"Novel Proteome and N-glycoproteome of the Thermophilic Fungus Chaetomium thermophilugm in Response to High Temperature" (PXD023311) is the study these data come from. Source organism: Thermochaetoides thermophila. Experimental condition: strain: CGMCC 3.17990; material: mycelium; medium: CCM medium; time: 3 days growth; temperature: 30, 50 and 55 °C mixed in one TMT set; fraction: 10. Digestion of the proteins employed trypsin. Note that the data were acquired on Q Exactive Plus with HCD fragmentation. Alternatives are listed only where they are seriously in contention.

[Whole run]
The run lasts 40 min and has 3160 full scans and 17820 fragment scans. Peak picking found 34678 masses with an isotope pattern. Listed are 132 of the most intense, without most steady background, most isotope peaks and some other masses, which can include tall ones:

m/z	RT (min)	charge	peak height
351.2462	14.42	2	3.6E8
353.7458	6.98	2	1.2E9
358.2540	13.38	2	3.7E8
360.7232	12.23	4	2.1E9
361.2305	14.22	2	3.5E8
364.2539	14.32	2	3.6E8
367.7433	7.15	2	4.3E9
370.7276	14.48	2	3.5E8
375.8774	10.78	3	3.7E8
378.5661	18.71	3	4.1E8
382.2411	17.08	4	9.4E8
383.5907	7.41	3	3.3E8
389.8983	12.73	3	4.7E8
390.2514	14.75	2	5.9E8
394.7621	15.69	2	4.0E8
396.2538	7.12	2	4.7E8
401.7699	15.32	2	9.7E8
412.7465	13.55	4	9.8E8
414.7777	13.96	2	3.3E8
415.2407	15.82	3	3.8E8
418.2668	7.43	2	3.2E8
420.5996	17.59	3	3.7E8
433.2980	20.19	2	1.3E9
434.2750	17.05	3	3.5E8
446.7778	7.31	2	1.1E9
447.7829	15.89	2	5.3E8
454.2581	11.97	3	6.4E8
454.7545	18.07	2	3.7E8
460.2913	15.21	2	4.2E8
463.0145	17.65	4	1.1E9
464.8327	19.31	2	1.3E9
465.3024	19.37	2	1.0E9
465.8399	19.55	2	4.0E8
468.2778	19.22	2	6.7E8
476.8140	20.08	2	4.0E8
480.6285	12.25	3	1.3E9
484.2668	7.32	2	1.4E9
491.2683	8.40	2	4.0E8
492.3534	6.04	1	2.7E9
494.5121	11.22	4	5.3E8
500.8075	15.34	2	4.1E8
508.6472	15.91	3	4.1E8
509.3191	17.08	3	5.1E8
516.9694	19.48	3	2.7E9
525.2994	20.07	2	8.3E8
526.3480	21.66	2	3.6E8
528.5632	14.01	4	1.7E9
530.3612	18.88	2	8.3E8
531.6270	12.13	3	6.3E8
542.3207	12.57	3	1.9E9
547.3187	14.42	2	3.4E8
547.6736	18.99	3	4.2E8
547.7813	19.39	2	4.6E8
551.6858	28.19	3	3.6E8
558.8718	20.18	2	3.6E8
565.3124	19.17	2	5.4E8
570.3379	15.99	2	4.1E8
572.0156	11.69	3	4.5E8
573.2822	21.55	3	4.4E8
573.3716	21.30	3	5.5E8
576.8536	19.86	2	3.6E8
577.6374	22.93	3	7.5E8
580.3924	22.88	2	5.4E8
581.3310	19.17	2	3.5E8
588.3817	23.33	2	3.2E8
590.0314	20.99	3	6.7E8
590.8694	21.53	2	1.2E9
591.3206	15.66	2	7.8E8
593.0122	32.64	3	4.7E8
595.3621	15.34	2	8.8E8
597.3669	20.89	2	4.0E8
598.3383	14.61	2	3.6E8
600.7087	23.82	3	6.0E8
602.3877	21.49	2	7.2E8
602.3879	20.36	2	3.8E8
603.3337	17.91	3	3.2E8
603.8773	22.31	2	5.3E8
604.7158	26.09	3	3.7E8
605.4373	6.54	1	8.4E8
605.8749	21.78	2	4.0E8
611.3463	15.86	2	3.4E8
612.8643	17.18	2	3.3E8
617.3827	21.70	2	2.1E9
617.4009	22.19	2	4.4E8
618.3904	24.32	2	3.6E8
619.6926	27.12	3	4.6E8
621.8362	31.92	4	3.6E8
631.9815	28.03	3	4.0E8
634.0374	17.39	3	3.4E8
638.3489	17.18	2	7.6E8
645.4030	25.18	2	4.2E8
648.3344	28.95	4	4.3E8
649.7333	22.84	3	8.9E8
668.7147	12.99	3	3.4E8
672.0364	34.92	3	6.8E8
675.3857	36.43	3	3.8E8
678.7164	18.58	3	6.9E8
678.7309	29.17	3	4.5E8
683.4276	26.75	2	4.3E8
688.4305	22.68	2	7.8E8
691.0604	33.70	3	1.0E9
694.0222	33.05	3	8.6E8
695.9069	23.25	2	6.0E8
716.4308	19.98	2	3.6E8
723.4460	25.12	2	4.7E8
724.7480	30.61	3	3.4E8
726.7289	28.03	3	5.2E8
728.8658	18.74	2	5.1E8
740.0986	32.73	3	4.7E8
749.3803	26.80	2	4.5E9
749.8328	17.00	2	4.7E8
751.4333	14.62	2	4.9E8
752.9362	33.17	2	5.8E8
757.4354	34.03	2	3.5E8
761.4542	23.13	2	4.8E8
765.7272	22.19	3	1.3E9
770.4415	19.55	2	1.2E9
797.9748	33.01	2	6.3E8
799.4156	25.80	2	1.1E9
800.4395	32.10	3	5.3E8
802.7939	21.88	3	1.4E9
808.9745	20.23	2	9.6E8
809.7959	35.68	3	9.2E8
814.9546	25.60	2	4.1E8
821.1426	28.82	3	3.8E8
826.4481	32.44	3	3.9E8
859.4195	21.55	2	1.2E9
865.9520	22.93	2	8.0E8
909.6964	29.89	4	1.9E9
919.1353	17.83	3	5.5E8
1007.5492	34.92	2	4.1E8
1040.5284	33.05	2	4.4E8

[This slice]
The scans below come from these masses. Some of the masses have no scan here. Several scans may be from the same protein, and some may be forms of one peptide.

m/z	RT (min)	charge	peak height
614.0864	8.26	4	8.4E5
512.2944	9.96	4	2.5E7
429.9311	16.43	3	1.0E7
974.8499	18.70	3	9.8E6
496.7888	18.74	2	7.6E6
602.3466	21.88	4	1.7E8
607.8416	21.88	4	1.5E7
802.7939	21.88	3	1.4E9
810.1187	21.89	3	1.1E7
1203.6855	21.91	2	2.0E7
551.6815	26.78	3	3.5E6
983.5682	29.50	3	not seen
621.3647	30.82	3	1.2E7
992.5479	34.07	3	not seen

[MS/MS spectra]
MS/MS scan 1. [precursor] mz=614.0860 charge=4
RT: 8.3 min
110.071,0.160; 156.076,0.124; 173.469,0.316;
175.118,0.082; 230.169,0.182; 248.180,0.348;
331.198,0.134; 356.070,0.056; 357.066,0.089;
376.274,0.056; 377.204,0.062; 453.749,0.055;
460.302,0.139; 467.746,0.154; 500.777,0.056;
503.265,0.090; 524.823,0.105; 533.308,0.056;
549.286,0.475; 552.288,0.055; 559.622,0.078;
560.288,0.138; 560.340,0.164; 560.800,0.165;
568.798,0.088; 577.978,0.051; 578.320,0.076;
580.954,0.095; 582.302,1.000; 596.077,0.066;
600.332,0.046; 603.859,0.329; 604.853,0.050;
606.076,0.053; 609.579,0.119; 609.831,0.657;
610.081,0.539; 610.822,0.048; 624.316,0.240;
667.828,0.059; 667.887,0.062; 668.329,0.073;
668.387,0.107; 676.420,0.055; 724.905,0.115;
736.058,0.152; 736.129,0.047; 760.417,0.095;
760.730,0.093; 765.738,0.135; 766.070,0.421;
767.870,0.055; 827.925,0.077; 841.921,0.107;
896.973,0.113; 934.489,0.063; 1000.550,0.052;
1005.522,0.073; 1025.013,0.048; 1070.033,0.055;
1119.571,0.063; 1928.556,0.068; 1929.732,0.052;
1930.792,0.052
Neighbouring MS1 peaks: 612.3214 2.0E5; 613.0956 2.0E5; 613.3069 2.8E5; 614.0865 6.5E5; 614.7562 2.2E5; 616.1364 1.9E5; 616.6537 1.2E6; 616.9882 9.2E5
Top candidate: [TMT6plex]-ARSDSGEANQSAEGEK[TMT6plex]K[TMT6plex] at M+2
Reliability: fairly confident
Protein: Iron-sulfur cluster biogenesis chaperone, mitochondrial (CTHT_0033740, G0S5V3, Chaetomium thermophilum)
Marked peaks:
376.274  y1 +K[TMT6plex]
460.302  y4^2 +GEK[TMT6plex]
524.823  y5^2 +E
560.340  y6^2 +A
603.859  y7^2 +S
667.887  y8^2 +Q
724.905  y9^2 +N
896.973  y13^2
230.169  cleaved tag
668.387  y8^2 isotope

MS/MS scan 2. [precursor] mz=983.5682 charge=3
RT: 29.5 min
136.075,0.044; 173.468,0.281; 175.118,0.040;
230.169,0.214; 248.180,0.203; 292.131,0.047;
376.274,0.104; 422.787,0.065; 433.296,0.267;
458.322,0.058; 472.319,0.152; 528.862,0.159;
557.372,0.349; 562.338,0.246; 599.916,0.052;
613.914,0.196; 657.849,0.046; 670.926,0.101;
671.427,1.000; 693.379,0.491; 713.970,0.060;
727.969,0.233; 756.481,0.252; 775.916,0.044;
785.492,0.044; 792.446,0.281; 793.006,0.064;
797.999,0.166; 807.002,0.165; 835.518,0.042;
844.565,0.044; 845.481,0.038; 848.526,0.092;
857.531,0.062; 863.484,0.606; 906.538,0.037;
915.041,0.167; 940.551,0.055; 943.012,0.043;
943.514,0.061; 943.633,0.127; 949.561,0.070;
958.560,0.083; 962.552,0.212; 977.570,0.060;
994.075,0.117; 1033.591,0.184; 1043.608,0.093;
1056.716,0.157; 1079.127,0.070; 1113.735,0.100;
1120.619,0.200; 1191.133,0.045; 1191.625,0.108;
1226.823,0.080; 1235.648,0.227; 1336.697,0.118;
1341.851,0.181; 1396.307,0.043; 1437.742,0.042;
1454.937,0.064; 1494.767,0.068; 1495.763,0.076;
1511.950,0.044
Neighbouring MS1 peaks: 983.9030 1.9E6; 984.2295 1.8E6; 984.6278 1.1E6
Top candidate: [TMT6plex]-VK[TMT6plex]GTVIGIDLGTTN[Deamidated]SAVAVMEGK[TMT6plex]
Reliability: confident
Protein: Iron-sulfur cluster biogenesis chaperone, mitochondrial (CTHT_0033740, G0S5V3, Chaetomium thermophilum)
Marked peaks:
376.274  y1 +K[TMT6plex]
433.296  y2 +G
562.338  y3 +E
693.379  y4 +M
792.446  y5 +V
863.484  y6 +A
962.552  y7 +V
1033.591  y8 +A
1120.619  y9 +S
1235.648  y10 +N[Deamidated]
1336.697  y11 +T
1437.742  y12 +T
1494.767  y13 +G
844.565  b4
422.787  b4^2
943.633  b5 +V
472.319  b5^2
1056.716  b6 +I
528.862  b6^2
1113.735  b7 +G
557.372  b7^2
1226.823  b8 +I
613.914  b8^2
1341.851  b9 +D
671.427  b9^2
1454.937  b10 +L
727.969  b10^2
1511.950  b11 +G
756.481  b11^2
807.002  b12^2 +T
857.531  b13^2 +T
915.041  b14^2 +N[Deamidated]
958.560  b15^2 +S
994.075  b16^2 +A
1043.608  b17^2 +V
1079.127  b18^2 +A
845.481  y6-H2O
797.999  b12-H2O^2
848.526  b13-H2O^2
977.570  prec-H2O^3
230.169  cleaved tag
1495.763  y13 isotope

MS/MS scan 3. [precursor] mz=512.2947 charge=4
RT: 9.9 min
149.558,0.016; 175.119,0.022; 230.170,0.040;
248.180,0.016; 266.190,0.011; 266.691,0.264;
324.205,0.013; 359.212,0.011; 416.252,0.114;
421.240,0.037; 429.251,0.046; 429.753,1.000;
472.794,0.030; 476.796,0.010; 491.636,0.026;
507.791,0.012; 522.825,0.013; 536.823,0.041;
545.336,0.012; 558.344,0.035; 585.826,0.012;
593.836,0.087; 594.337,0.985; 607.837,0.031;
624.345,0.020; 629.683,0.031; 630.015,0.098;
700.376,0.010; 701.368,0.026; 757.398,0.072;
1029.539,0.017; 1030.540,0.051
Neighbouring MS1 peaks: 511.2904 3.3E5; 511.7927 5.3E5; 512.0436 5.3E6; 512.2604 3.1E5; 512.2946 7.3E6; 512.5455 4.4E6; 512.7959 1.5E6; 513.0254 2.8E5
Top candidate: [TMT6plex]-EK[TMT6plex]DLQDPNDK[TMT6plex]R at M+1
Reliability: confident
Protein: DM2 domain-containing protein (CTHT_0000310, G0RXT4, Chaetomium thermophilum)
Marked peaks:
175.119  y1 +R
266.691  y2^2 +K[TMT6plex]
324.205  y3^2 +D
429.753  y5^2 +PN
607.837  y8^2 +LQD
359.212  b1 +[TMT6plex]-E
416.252  b3^2 +K[TMT6plex]D
472.794  b4^2 +L
536.823  b5^2 +Q
594.337  b6^2 +D
757.398  b9^2 +PND
421.240  y5-NH3^2
585.826  b6-NH3^2
507.791  prec-NH3^4
230.170  cleaved tag

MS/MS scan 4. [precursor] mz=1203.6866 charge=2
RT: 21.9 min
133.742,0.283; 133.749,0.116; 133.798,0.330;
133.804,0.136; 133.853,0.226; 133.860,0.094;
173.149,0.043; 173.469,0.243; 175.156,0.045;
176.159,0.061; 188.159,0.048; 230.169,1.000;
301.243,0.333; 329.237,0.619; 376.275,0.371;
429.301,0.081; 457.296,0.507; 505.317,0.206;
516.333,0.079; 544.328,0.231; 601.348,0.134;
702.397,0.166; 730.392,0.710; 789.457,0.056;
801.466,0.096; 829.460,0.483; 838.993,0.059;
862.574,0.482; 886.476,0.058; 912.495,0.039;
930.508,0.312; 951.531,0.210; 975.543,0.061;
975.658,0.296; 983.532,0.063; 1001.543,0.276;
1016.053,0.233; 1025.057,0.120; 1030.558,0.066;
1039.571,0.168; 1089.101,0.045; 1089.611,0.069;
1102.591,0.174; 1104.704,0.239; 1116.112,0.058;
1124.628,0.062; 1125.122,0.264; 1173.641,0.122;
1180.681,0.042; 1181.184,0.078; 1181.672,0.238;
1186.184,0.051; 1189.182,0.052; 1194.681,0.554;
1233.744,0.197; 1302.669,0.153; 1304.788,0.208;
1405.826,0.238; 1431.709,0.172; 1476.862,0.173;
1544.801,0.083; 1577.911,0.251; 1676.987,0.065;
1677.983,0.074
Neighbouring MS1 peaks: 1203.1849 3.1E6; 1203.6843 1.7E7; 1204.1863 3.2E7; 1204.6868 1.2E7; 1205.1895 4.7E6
Top candidate: [TMT6plex]-VQSGEVTATAEEIK[TMT6plex]EK[TMT6plex]
Reliability: confident
Protein: Iron-sulfur cluster biogenesis chaperone, mitochondrial (CTHT_0033740, G0S5V3, Chaetomium thermophilum)
Marked peaks:
376.275  y1 +K[TMT6plex]
505.317  y2 +E
862.574  y3 +K[TMT6plex]
975.658  y4 +I
1104.704  y5 +E
1233.744  y6 +E
1304.788  y7 +A
1405.826  y8 +T
1476.862  y9 +A
1577.911  y10 +T
789.457  y10^2
1676.987  y11 +V
838.993  y11^2
975.543  y14^2 +SGE
1039.571  y15^2 +Q
329.237  b1 +[TMT6plex]-V
457.296  b2 +Q
544.328  b3 +S
601.348  b4 +G
730.392  b5 +E
829.460  b6 +V
930.508  b7 +T
1001.543  b8 +A
1102.591  b9 +T
1302.669  b11 +AE
1431.709  b12 +E
1544.801  b13 +I
951.531  b14^2 +K[TMT6plex]
1016.053  b15^2 +E
1030.558  y15-H2O^2
912.495  b7-H2O
983.532  b8-H2O
301.243  a1
429.301  a2
516.333  a3
702.397  a5
801.466  a6
1194.681  prec-H2O^2
230.169  cleaved tag
1677.983  y11 isotope

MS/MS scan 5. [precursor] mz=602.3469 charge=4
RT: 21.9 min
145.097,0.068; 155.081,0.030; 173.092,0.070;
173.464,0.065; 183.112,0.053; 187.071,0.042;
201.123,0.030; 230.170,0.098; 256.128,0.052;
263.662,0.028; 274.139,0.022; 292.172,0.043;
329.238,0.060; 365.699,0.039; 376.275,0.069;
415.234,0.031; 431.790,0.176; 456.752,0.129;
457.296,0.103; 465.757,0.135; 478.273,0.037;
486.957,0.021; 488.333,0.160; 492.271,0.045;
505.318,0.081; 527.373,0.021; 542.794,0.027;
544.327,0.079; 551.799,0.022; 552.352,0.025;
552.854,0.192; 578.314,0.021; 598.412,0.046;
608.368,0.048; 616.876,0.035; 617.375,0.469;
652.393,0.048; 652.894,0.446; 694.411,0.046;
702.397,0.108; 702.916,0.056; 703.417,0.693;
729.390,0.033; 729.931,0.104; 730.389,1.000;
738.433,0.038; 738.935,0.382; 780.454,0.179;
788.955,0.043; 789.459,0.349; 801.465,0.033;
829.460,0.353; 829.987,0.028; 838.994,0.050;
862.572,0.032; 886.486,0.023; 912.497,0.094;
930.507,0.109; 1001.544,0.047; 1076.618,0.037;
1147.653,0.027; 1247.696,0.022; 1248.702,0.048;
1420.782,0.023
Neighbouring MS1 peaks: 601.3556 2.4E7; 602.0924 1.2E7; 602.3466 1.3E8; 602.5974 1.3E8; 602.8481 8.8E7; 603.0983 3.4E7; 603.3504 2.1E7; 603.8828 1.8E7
The same neutral mass as scan 4, at another charge and at about the same time. The peaks in common include that scan's b6, b7, b8, y1, y2, y3, y10^2 and y11^2.
Top candidate: [TMT6plex]-VQSGEVTATAEEIK[TMT6plex]EK[TMT6plex]
Reliability: confident
Protein: Iron-sulfur cluster biogenesis chaperone, mitochondrial (CTHT_0033740, G0S5V3, Chaetomium thermophilum)
Marked peaks:
376.275  y1 +K[TMT6plex]
505.318  y2 +E
862.572  y3 +K[TMT6plex]
431.790  y3^2
488.333  y4^2 +I
552.854  y5^2 +E
617.375  y6^2 +E
652.894  y7^2 +A
703.417  y8^2 +T
738.935  y9^2 +A
789.459  y10^2 +T
838.994  y11^2 +V
329.238  b1 +[TMT6plex]-V
457.296  b2 +Q
544.327  b3 +S
730.389  b5 +GE
829.460  b6 +V
930.507  b7 +T
1001.544  b8 +A
608.368  y6-H2O^2
694.411  y8-H2O^2
729.931  y9-H2O^2
780.454  y10-H2O^2
829.987  y11-H2O^2
912.497  b7-H2O
702.397  a5
801.465  a6
145.097  int(TA-CO)
155.081  int(TA-H2O)
173.092  int(TA)
183.112  int(VT-H2O)
187.071  int(GE)
201.123  int(VT)
256.128  int(TAT-H2O)
274.139  int(TAT)
230.170  cleaved tag

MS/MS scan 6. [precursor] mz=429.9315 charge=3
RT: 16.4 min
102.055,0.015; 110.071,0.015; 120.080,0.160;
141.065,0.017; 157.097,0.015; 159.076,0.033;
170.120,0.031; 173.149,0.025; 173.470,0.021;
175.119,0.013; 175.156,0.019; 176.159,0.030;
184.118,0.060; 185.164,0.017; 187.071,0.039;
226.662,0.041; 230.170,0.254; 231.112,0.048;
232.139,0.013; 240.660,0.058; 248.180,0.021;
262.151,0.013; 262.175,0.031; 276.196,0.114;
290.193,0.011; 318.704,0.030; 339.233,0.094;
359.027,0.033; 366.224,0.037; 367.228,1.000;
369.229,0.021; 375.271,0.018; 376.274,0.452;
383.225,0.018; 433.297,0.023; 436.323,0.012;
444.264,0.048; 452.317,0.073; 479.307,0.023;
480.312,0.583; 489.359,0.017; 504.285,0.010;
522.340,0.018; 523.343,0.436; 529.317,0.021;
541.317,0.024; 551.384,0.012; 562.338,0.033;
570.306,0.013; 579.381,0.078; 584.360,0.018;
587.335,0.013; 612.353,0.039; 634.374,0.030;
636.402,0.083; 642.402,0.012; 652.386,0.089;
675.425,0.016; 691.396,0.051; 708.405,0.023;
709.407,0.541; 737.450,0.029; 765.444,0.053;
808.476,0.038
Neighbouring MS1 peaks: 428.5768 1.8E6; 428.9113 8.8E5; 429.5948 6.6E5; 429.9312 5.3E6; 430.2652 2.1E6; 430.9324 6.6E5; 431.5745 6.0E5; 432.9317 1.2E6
Top candidate: [TMT6plex]-HLVGQ[Deamidated]FK[TMT6plex]
Reliability: confident
Protein: Iron-sulfur cluster biogenesis chaperone, mitochondrial (CTHT_0033740, G0S5V3, Chaetomium thermophilum)
Marked peaks:
376.274  y1 +K[TMT6plex]
523.343  y2 +F
262.175  y2^2
652.386  y3 +Q[Deamidated]
709.407  y4 +G
808.476  y5 +V
367.228  b1 +[TMT6plex]-H
184.118  b1^2
480.312  b2 +L
240.660  b2^2
579.381  b3 +V
290.193  b3^2
636.402  b4 +G
318.704  b4^2
765.444  b5 +Q[Deamidated]
383.225  b5^2
634.374  y3-H2O
691.396  y4-H2O
339.233  a1
452.317  a2
551.384  a3
737.450  a5
157.097  int(VG)
159.076  int(GQ[Deamidated]-CO)
187.071  int(GQ[Deamidated])
110.071  H immonium
120.080  F immonium
230.170  cleaved tag

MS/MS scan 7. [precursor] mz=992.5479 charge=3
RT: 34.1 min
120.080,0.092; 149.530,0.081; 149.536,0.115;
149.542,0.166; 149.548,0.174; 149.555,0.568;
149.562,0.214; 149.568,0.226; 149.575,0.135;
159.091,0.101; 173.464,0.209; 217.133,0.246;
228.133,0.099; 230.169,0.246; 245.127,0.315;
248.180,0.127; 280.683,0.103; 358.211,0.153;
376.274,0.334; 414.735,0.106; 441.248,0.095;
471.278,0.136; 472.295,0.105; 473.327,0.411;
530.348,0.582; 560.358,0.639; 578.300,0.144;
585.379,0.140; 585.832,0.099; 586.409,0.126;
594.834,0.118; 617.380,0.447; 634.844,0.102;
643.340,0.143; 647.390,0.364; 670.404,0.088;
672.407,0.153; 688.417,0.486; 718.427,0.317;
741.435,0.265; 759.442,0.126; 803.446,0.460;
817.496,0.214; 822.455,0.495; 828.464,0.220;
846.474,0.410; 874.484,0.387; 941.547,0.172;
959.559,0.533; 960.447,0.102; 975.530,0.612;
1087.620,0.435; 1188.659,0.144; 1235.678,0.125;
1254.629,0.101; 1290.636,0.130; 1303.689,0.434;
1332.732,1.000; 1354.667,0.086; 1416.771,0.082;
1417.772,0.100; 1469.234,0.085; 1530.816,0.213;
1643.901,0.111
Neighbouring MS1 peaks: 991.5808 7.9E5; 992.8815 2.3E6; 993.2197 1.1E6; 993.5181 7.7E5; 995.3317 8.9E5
Top candidate: [TMT6plex]-IELSSSLQTDINLPFITADASGPK[TMT6plex]
Reliability: confident
Protein: Iron-sulfur cluster biogenesis chaperone, mitochondrial (CTHT_0033740, G0S5V3, Chaetomium thermophilum)
Marked peaks:
376.274  y1 +K[TMT6plex]
473.327  y2 +P
530.348  y3 +G
617.380  y4 +S
688.417  y5 +A
803.446  y6 +D
874.484  y7 +A
975.530  y8 +T
1235.678  y10 +FI
1332.732  y11 +P
472.295  b2 +[TMT6plex]-IE
585.379  b3 +L
672.407  b4 +S
759.442  b5 +S
846.474  b6 +S
959.559  b7 +L
1087.620  b8 +Q
1188.659  b9 +T
1303.689  b10 +D
1416.771  b11 +I
1530.816  b12 +N
1643.901  b13 +L
670.404  y5-H2O
741.435  b5-H2O
828.464  b6-H2O
941.547  b7-H2O
217.133  int(PF-CO)
228.133  int(IN)
245.127  int(PF)
358.211  int(LPF)
120.080  F immonium
230.169  cleaved tag
1417.772  b11 isotope

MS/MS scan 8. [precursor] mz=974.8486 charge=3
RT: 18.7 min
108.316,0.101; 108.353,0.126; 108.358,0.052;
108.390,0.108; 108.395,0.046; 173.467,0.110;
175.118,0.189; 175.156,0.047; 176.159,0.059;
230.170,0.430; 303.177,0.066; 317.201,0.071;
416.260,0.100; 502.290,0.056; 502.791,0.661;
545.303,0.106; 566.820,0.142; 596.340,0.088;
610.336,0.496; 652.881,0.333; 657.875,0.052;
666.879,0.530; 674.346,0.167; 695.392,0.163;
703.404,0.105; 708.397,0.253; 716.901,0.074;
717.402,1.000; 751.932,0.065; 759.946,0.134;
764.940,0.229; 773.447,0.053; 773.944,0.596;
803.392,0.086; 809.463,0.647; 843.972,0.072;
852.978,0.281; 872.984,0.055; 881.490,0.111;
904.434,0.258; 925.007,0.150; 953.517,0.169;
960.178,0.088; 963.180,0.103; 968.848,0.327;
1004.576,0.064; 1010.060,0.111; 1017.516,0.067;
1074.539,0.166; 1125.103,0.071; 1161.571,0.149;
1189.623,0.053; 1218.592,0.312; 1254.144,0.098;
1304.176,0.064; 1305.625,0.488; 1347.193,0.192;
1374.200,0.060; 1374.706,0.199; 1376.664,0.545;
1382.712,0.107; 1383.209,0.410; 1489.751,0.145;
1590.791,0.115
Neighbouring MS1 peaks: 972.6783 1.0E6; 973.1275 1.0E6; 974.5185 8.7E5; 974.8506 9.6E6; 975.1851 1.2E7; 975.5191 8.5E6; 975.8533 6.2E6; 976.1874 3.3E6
Top candidate: [TMT6plex]-STGK[TMT6plex]D[Carbamidomethyl]QSITIASGSGLTEEEIQR
Reliability: leaning
Protein: Iron-sulfur cluster biogenesis chaperone, mitochondrial (CTHT_0033740, G0S5V3, Chaetomium thermophilum), if the peptide is right
Marked peaks:
175.118  y1 +R
303.177  y2 +Q
416.260  y3 +I
545.303  y4 +E
674.346  y5 +E
803.392  y6 +E
904.434  y7 +T
1017.516  y8 +L
1074.539  y9 +G
1161.571  y10 +S
1218.592  y11 +G
1305.625  y12 +S
1376.664  y13 +A
1489.751  y14 +I
1590.791  y15 +T
317.201  b1 +[TMT6plex]-S
1004.576  b5
502.791  b5^2
566.820  b6^2 +Q
610.336  b7^2 +S
666.879  b8^2 +I
717.402  b9^2 +T
773.944  b10^2 +I
809.463  b11^2 +A
852.978  b12^2 +S
881.490  b13^2 +G
925.007  b14^2 +S
953.517  b15^2 +G
1010.060  b16^2 +L
1125.103  b18^2 +TE
1189.623  b19^2 +E
1254.144  b20^2 +E
1374.706  b22^2 +IQ
657.875  b8-H2O^2
708.397  b9-H2O^2
764.940  b10-H2O^2
843.972  b12-H2O^2
968.848  prec-H2O^3
230.170  cleaved tag

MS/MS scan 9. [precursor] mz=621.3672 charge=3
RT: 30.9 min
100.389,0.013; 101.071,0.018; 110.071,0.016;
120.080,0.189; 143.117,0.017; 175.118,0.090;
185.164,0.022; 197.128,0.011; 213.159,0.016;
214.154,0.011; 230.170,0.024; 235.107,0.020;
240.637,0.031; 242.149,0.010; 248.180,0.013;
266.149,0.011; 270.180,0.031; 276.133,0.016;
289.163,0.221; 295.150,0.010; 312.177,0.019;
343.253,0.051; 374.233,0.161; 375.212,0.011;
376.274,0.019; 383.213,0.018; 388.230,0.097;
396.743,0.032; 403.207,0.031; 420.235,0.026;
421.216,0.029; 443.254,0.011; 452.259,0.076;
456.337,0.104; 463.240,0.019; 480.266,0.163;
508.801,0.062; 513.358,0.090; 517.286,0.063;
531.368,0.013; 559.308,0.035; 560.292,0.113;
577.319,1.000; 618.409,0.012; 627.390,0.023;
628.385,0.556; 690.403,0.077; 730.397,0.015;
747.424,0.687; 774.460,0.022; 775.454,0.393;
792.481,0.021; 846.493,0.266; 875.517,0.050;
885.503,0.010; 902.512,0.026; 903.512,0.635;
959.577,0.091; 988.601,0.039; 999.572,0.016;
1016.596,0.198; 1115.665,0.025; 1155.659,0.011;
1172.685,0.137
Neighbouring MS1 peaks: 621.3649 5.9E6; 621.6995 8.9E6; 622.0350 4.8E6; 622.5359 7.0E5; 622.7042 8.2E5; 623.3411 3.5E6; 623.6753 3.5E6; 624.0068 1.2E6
Top candidate: [TMT6plex]-LLGN[Deamidated]FQLVGIPPAHR
Reliability: confident
Protein: Iron-sulfur cluster biogenesis chaperone, mitochondrial (CTHT_0033740, G0S5V3, Chaetomium thermophilum)
Marked peaks:
175.118  y1 +R
312.177  y2 +H
383.213  y3 +A
480.266  y4 +P
240.637  y4^2
577.319  y5 +P
289.163  y5^2
690.403  y6 +I
747.424  y7 +G
846.493  y8 +V
959.577  y9 +L
343.253  b1 +[TMT6plex]-L
456.337  b2 +L
513.358  b3 +G
628.385  b4 +N[Deamidated]
775.454  b5 +F
903.512  b6 +Q
1016.596  b7 +L
1115.665  b8 +V
1172.685  b9 +G
295.150  y2-NH3
463.240  y4-NH3
560.292  y5-NH3
730.397  y7-NH3
885.503  b6-H2O
999.572  b7-NH3
1155.659  b9-NH3
875.517  a6
988.601  a7
185.164  int(LV-CO)
213.159  int(LV)
214.154  int(QL-CO)
242.149  int(QL)
266.149  int(PPA)
270.180  int(LVG)
276.133  int(FQ)
403.207  int(PPAH)
101.071  Q immonium
110.071  H immonium
120.080  F immonium
230.170  cleaved tag

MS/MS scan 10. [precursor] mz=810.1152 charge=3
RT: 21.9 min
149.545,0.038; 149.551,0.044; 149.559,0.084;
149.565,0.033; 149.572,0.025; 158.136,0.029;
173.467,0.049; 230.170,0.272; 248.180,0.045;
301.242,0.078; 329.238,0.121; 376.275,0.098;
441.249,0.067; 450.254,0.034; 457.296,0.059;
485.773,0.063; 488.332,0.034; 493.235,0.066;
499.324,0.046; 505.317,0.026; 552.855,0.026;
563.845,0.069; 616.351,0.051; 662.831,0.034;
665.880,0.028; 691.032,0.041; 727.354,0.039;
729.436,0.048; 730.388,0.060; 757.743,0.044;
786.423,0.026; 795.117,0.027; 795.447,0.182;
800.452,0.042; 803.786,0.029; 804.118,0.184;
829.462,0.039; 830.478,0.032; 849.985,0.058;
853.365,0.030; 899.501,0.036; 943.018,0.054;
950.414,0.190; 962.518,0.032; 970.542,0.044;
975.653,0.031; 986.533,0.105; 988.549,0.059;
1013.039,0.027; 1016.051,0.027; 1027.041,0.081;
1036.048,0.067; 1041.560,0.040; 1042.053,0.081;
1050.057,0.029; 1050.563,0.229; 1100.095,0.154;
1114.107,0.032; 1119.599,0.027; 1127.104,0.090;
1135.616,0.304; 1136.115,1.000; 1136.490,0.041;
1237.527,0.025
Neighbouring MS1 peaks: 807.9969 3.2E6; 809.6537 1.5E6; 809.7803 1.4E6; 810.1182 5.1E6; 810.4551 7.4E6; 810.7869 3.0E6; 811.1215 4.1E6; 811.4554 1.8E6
Compared with scan 4, this peptide measures about 21.97 Da heavier. Recurring here: scan 4's b1, b2, b5, b6, y1, y2 and y4. Moved by the same mass, divided by the ion's charge: that scan's b14^2 to 962.518, b15^2 to 1027.041, y10^2 to 800.452, y11^2 to 849.985, y14^2 to 986.533.
Top candidate: [TMT6plex]-VQSGEVTATAEEIK[TMT6plex]EK[TMT6plex] with a sodium ion in place of a proton (+21.982 Da) (unlocalised)
Reliability: fairly confident
Protein: Iron-sulfur cluster biogenesis chaperone, mitochondrial (CTHT_0033740, G0S5V3, Chaetomium thermophilum)
Marked peaks:
376.275  y1 +K[TMT6plex]
505.317  y2 +E
975.653  y4 +IK[TMT6plex]
488.332  y4^2
552.855  y5^2 +E
800.452  y10^2
849.985  y11^2 +V
943.018  y13^2 +GE
986.533  y14^2 +S
1050.563  y15^2 +Q
329.238  b1 +[TMT6plex]-V
457.296  b2 +Q
730.388  b5 +SGE
829.462  b6 +V
962.518  b14^2
1027.041  b15^2 +E
1041.560  y15-H2O^2
1042.053  y15-NH3^2
301.242  a1
804.118  prec-H2O^3
729.436  int(EIK[TMT6plex]E)
230.170  cleaved tag

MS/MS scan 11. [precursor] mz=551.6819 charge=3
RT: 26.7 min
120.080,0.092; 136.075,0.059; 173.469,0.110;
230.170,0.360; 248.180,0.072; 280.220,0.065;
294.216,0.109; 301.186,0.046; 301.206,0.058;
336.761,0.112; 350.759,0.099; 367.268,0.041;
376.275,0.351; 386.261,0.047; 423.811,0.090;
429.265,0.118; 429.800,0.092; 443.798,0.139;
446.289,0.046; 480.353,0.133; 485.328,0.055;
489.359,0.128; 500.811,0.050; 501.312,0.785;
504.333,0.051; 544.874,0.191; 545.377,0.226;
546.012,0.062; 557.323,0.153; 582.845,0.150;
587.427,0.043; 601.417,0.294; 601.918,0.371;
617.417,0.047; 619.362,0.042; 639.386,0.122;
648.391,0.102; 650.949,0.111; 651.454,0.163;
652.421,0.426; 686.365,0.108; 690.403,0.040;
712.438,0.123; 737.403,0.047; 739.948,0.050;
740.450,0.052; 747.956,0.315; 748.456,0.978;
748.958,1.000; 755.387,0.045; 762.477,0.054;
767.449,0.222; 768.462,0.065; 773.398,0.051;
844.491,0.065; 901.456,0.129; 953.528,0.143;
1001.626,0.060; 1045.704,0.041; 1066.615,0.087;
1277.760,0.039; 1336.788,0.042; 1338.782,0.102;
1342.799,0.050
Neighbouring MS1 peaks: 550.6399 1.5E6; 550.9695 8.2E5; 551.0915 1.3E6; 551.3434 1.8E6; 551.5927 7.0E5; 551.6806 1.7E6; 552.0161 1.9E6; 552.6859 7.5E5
Top candidate: [TMT6plex]-K[TMT6plex]LWDYIK[TMT6plex]
Reliability: confident
Protein: DM2 domain-containing protein (CTHT_0000310, G0RXT4, Chaetomium thermophilum)
Marked peaks:
376.275  y1 +K[TMT6plex]
489.359  y2 +I
652.421  y3 +Y
767.449  y4 +D
953.528  y5 +W
1066.615  y6 +L
587.427  b1 +[TMT6plex]-K[TMT6plex]
294.216  b1^2
350.759  b2^2 +L
443.798  b3^2 +W
1001.626  b4 +D
501.312  b4^2
582.845  b5^2 +Y
1277.760  b6 +I
639.386  b6^2
546.012  prec-NH3^3
136.075  Y immonium
230.170  cleaved tag

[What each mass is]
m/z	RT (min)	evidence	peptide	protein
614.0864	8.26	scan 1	[TMT6plex]-ARSDSGEANQSAEGEK[TMT6plex]K[TMT6plex] at M+2	Iron-sulfur cluster biogenesis chaperone, mitochondrial (G0S5V3)
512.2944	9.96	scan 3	[TMT6plex]-EK[TMT6plex]DLQDPNDK[TMT6plex]R at M+1	DM2 domain-containing protein (G0RXT4)
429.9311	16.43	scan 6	[TMT6plex]-HLVGQ[Deamidated]FK[TMT6plex]	Iron-sulfur cluster biogenesis chaperone, mitochondrial (G0S5V3)
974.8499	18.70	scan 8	[TMT6plex]-STGK[TMT6plex]D[Carbamidomethyl]QSITIASGSGLTEEEIQR (uncertain)	Iron-sulfur cluster biogenesis chaperone, mitochondrial (G0S5V3), if the peptide is right
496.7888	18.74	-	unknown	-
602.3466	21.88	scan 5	[TMT6plex]-VQSGEVTATAEEIK[TMT6plex]EK[TMT6plex]	Iron-sulfur cluster biogenesis chaperone, mitochondrial (G0S5V3)
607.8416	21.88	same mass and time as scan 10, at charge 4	[TMT6plex]-VQSGEVTATAEEIK[TMT6plex]EK[TMT6plex] + a sodium ion in place of a proton (+21.982 Da) (site open)	Iron-sulfur cluster biogenesis chaperone, mitochondrial (G0S5V3)
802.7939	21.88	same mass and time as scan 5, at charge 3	[TMT6plex]-VQSGEVTATAEEIK[TMT6plex]EK[TMT6plex]	Iron-sulfur cluster biogenesis chaperone, mitochondrial (G0S5V3)
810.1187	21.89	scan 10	[TMT6plex]-VQSGEVTATAEEIK[TMT6plex]EK[TMT6plex] with a sodium ion in place of a proton (+21.982 Da) (unlocalised)	Iron-sulfur cluster biogenesis chaperone, mitochondrial (G0S5V3)
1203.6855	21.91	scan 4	[TMT6plex]-VQSGEVTATAEEIK[TMT6plex]EK[TMT6plex]	Iron-sulfur cluster biogenesis chaperone, mitochondrial (G0S5V3)
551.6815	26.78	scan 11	[TMT6plex]-K[TMT6plex]LWDYIK[TMT6plex]	DM2 domain-containing protein (G0RXT4)
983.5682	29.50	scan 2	[TMT6plex]-VK[TMT6plex]GTVIGIDLGTTN[Deamidated]SAVAVMEGK[TMT6plex]	Iron-sulfur cluster biogenesis chaperone, mitochondrial (G0S5V3)
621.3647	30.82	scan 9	[TMT6plex]-LLGN[Deamidated]FQLVGIPPAHR	Iron-sulfur cluster biogenesis chaperone, mitochondrial (G0S5V3)
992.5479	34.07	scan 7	[TMT6plex]-IELSSSLQTDINLPFITADASGPK[TMT6plex]	Iron-sulfur cluster biogenesis chaperone, mitochondrial (G0S5V3)

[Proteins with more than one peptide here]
- Scans 1, 2, 4, 5, 6, 7, 9 and 10: 6 peptides of Iron-sulfur cluster biogenesis chaperone, mitochondrial (CTHT_0033740, G0S5V3, Chaetomium thermophilum). These scans cover residues 39-61, 273-279, 305-328, 487-501, 613-628 and 646-662 of its 663 residues. Scan 8 may belong here too.
- Scans 3 and 11: 2 peptides of DM2 domain-containing protein (CTHT_0000310, G0RXT4, Chaetomium thermophilum). These scans cover residues 188-205 of its 240 residues.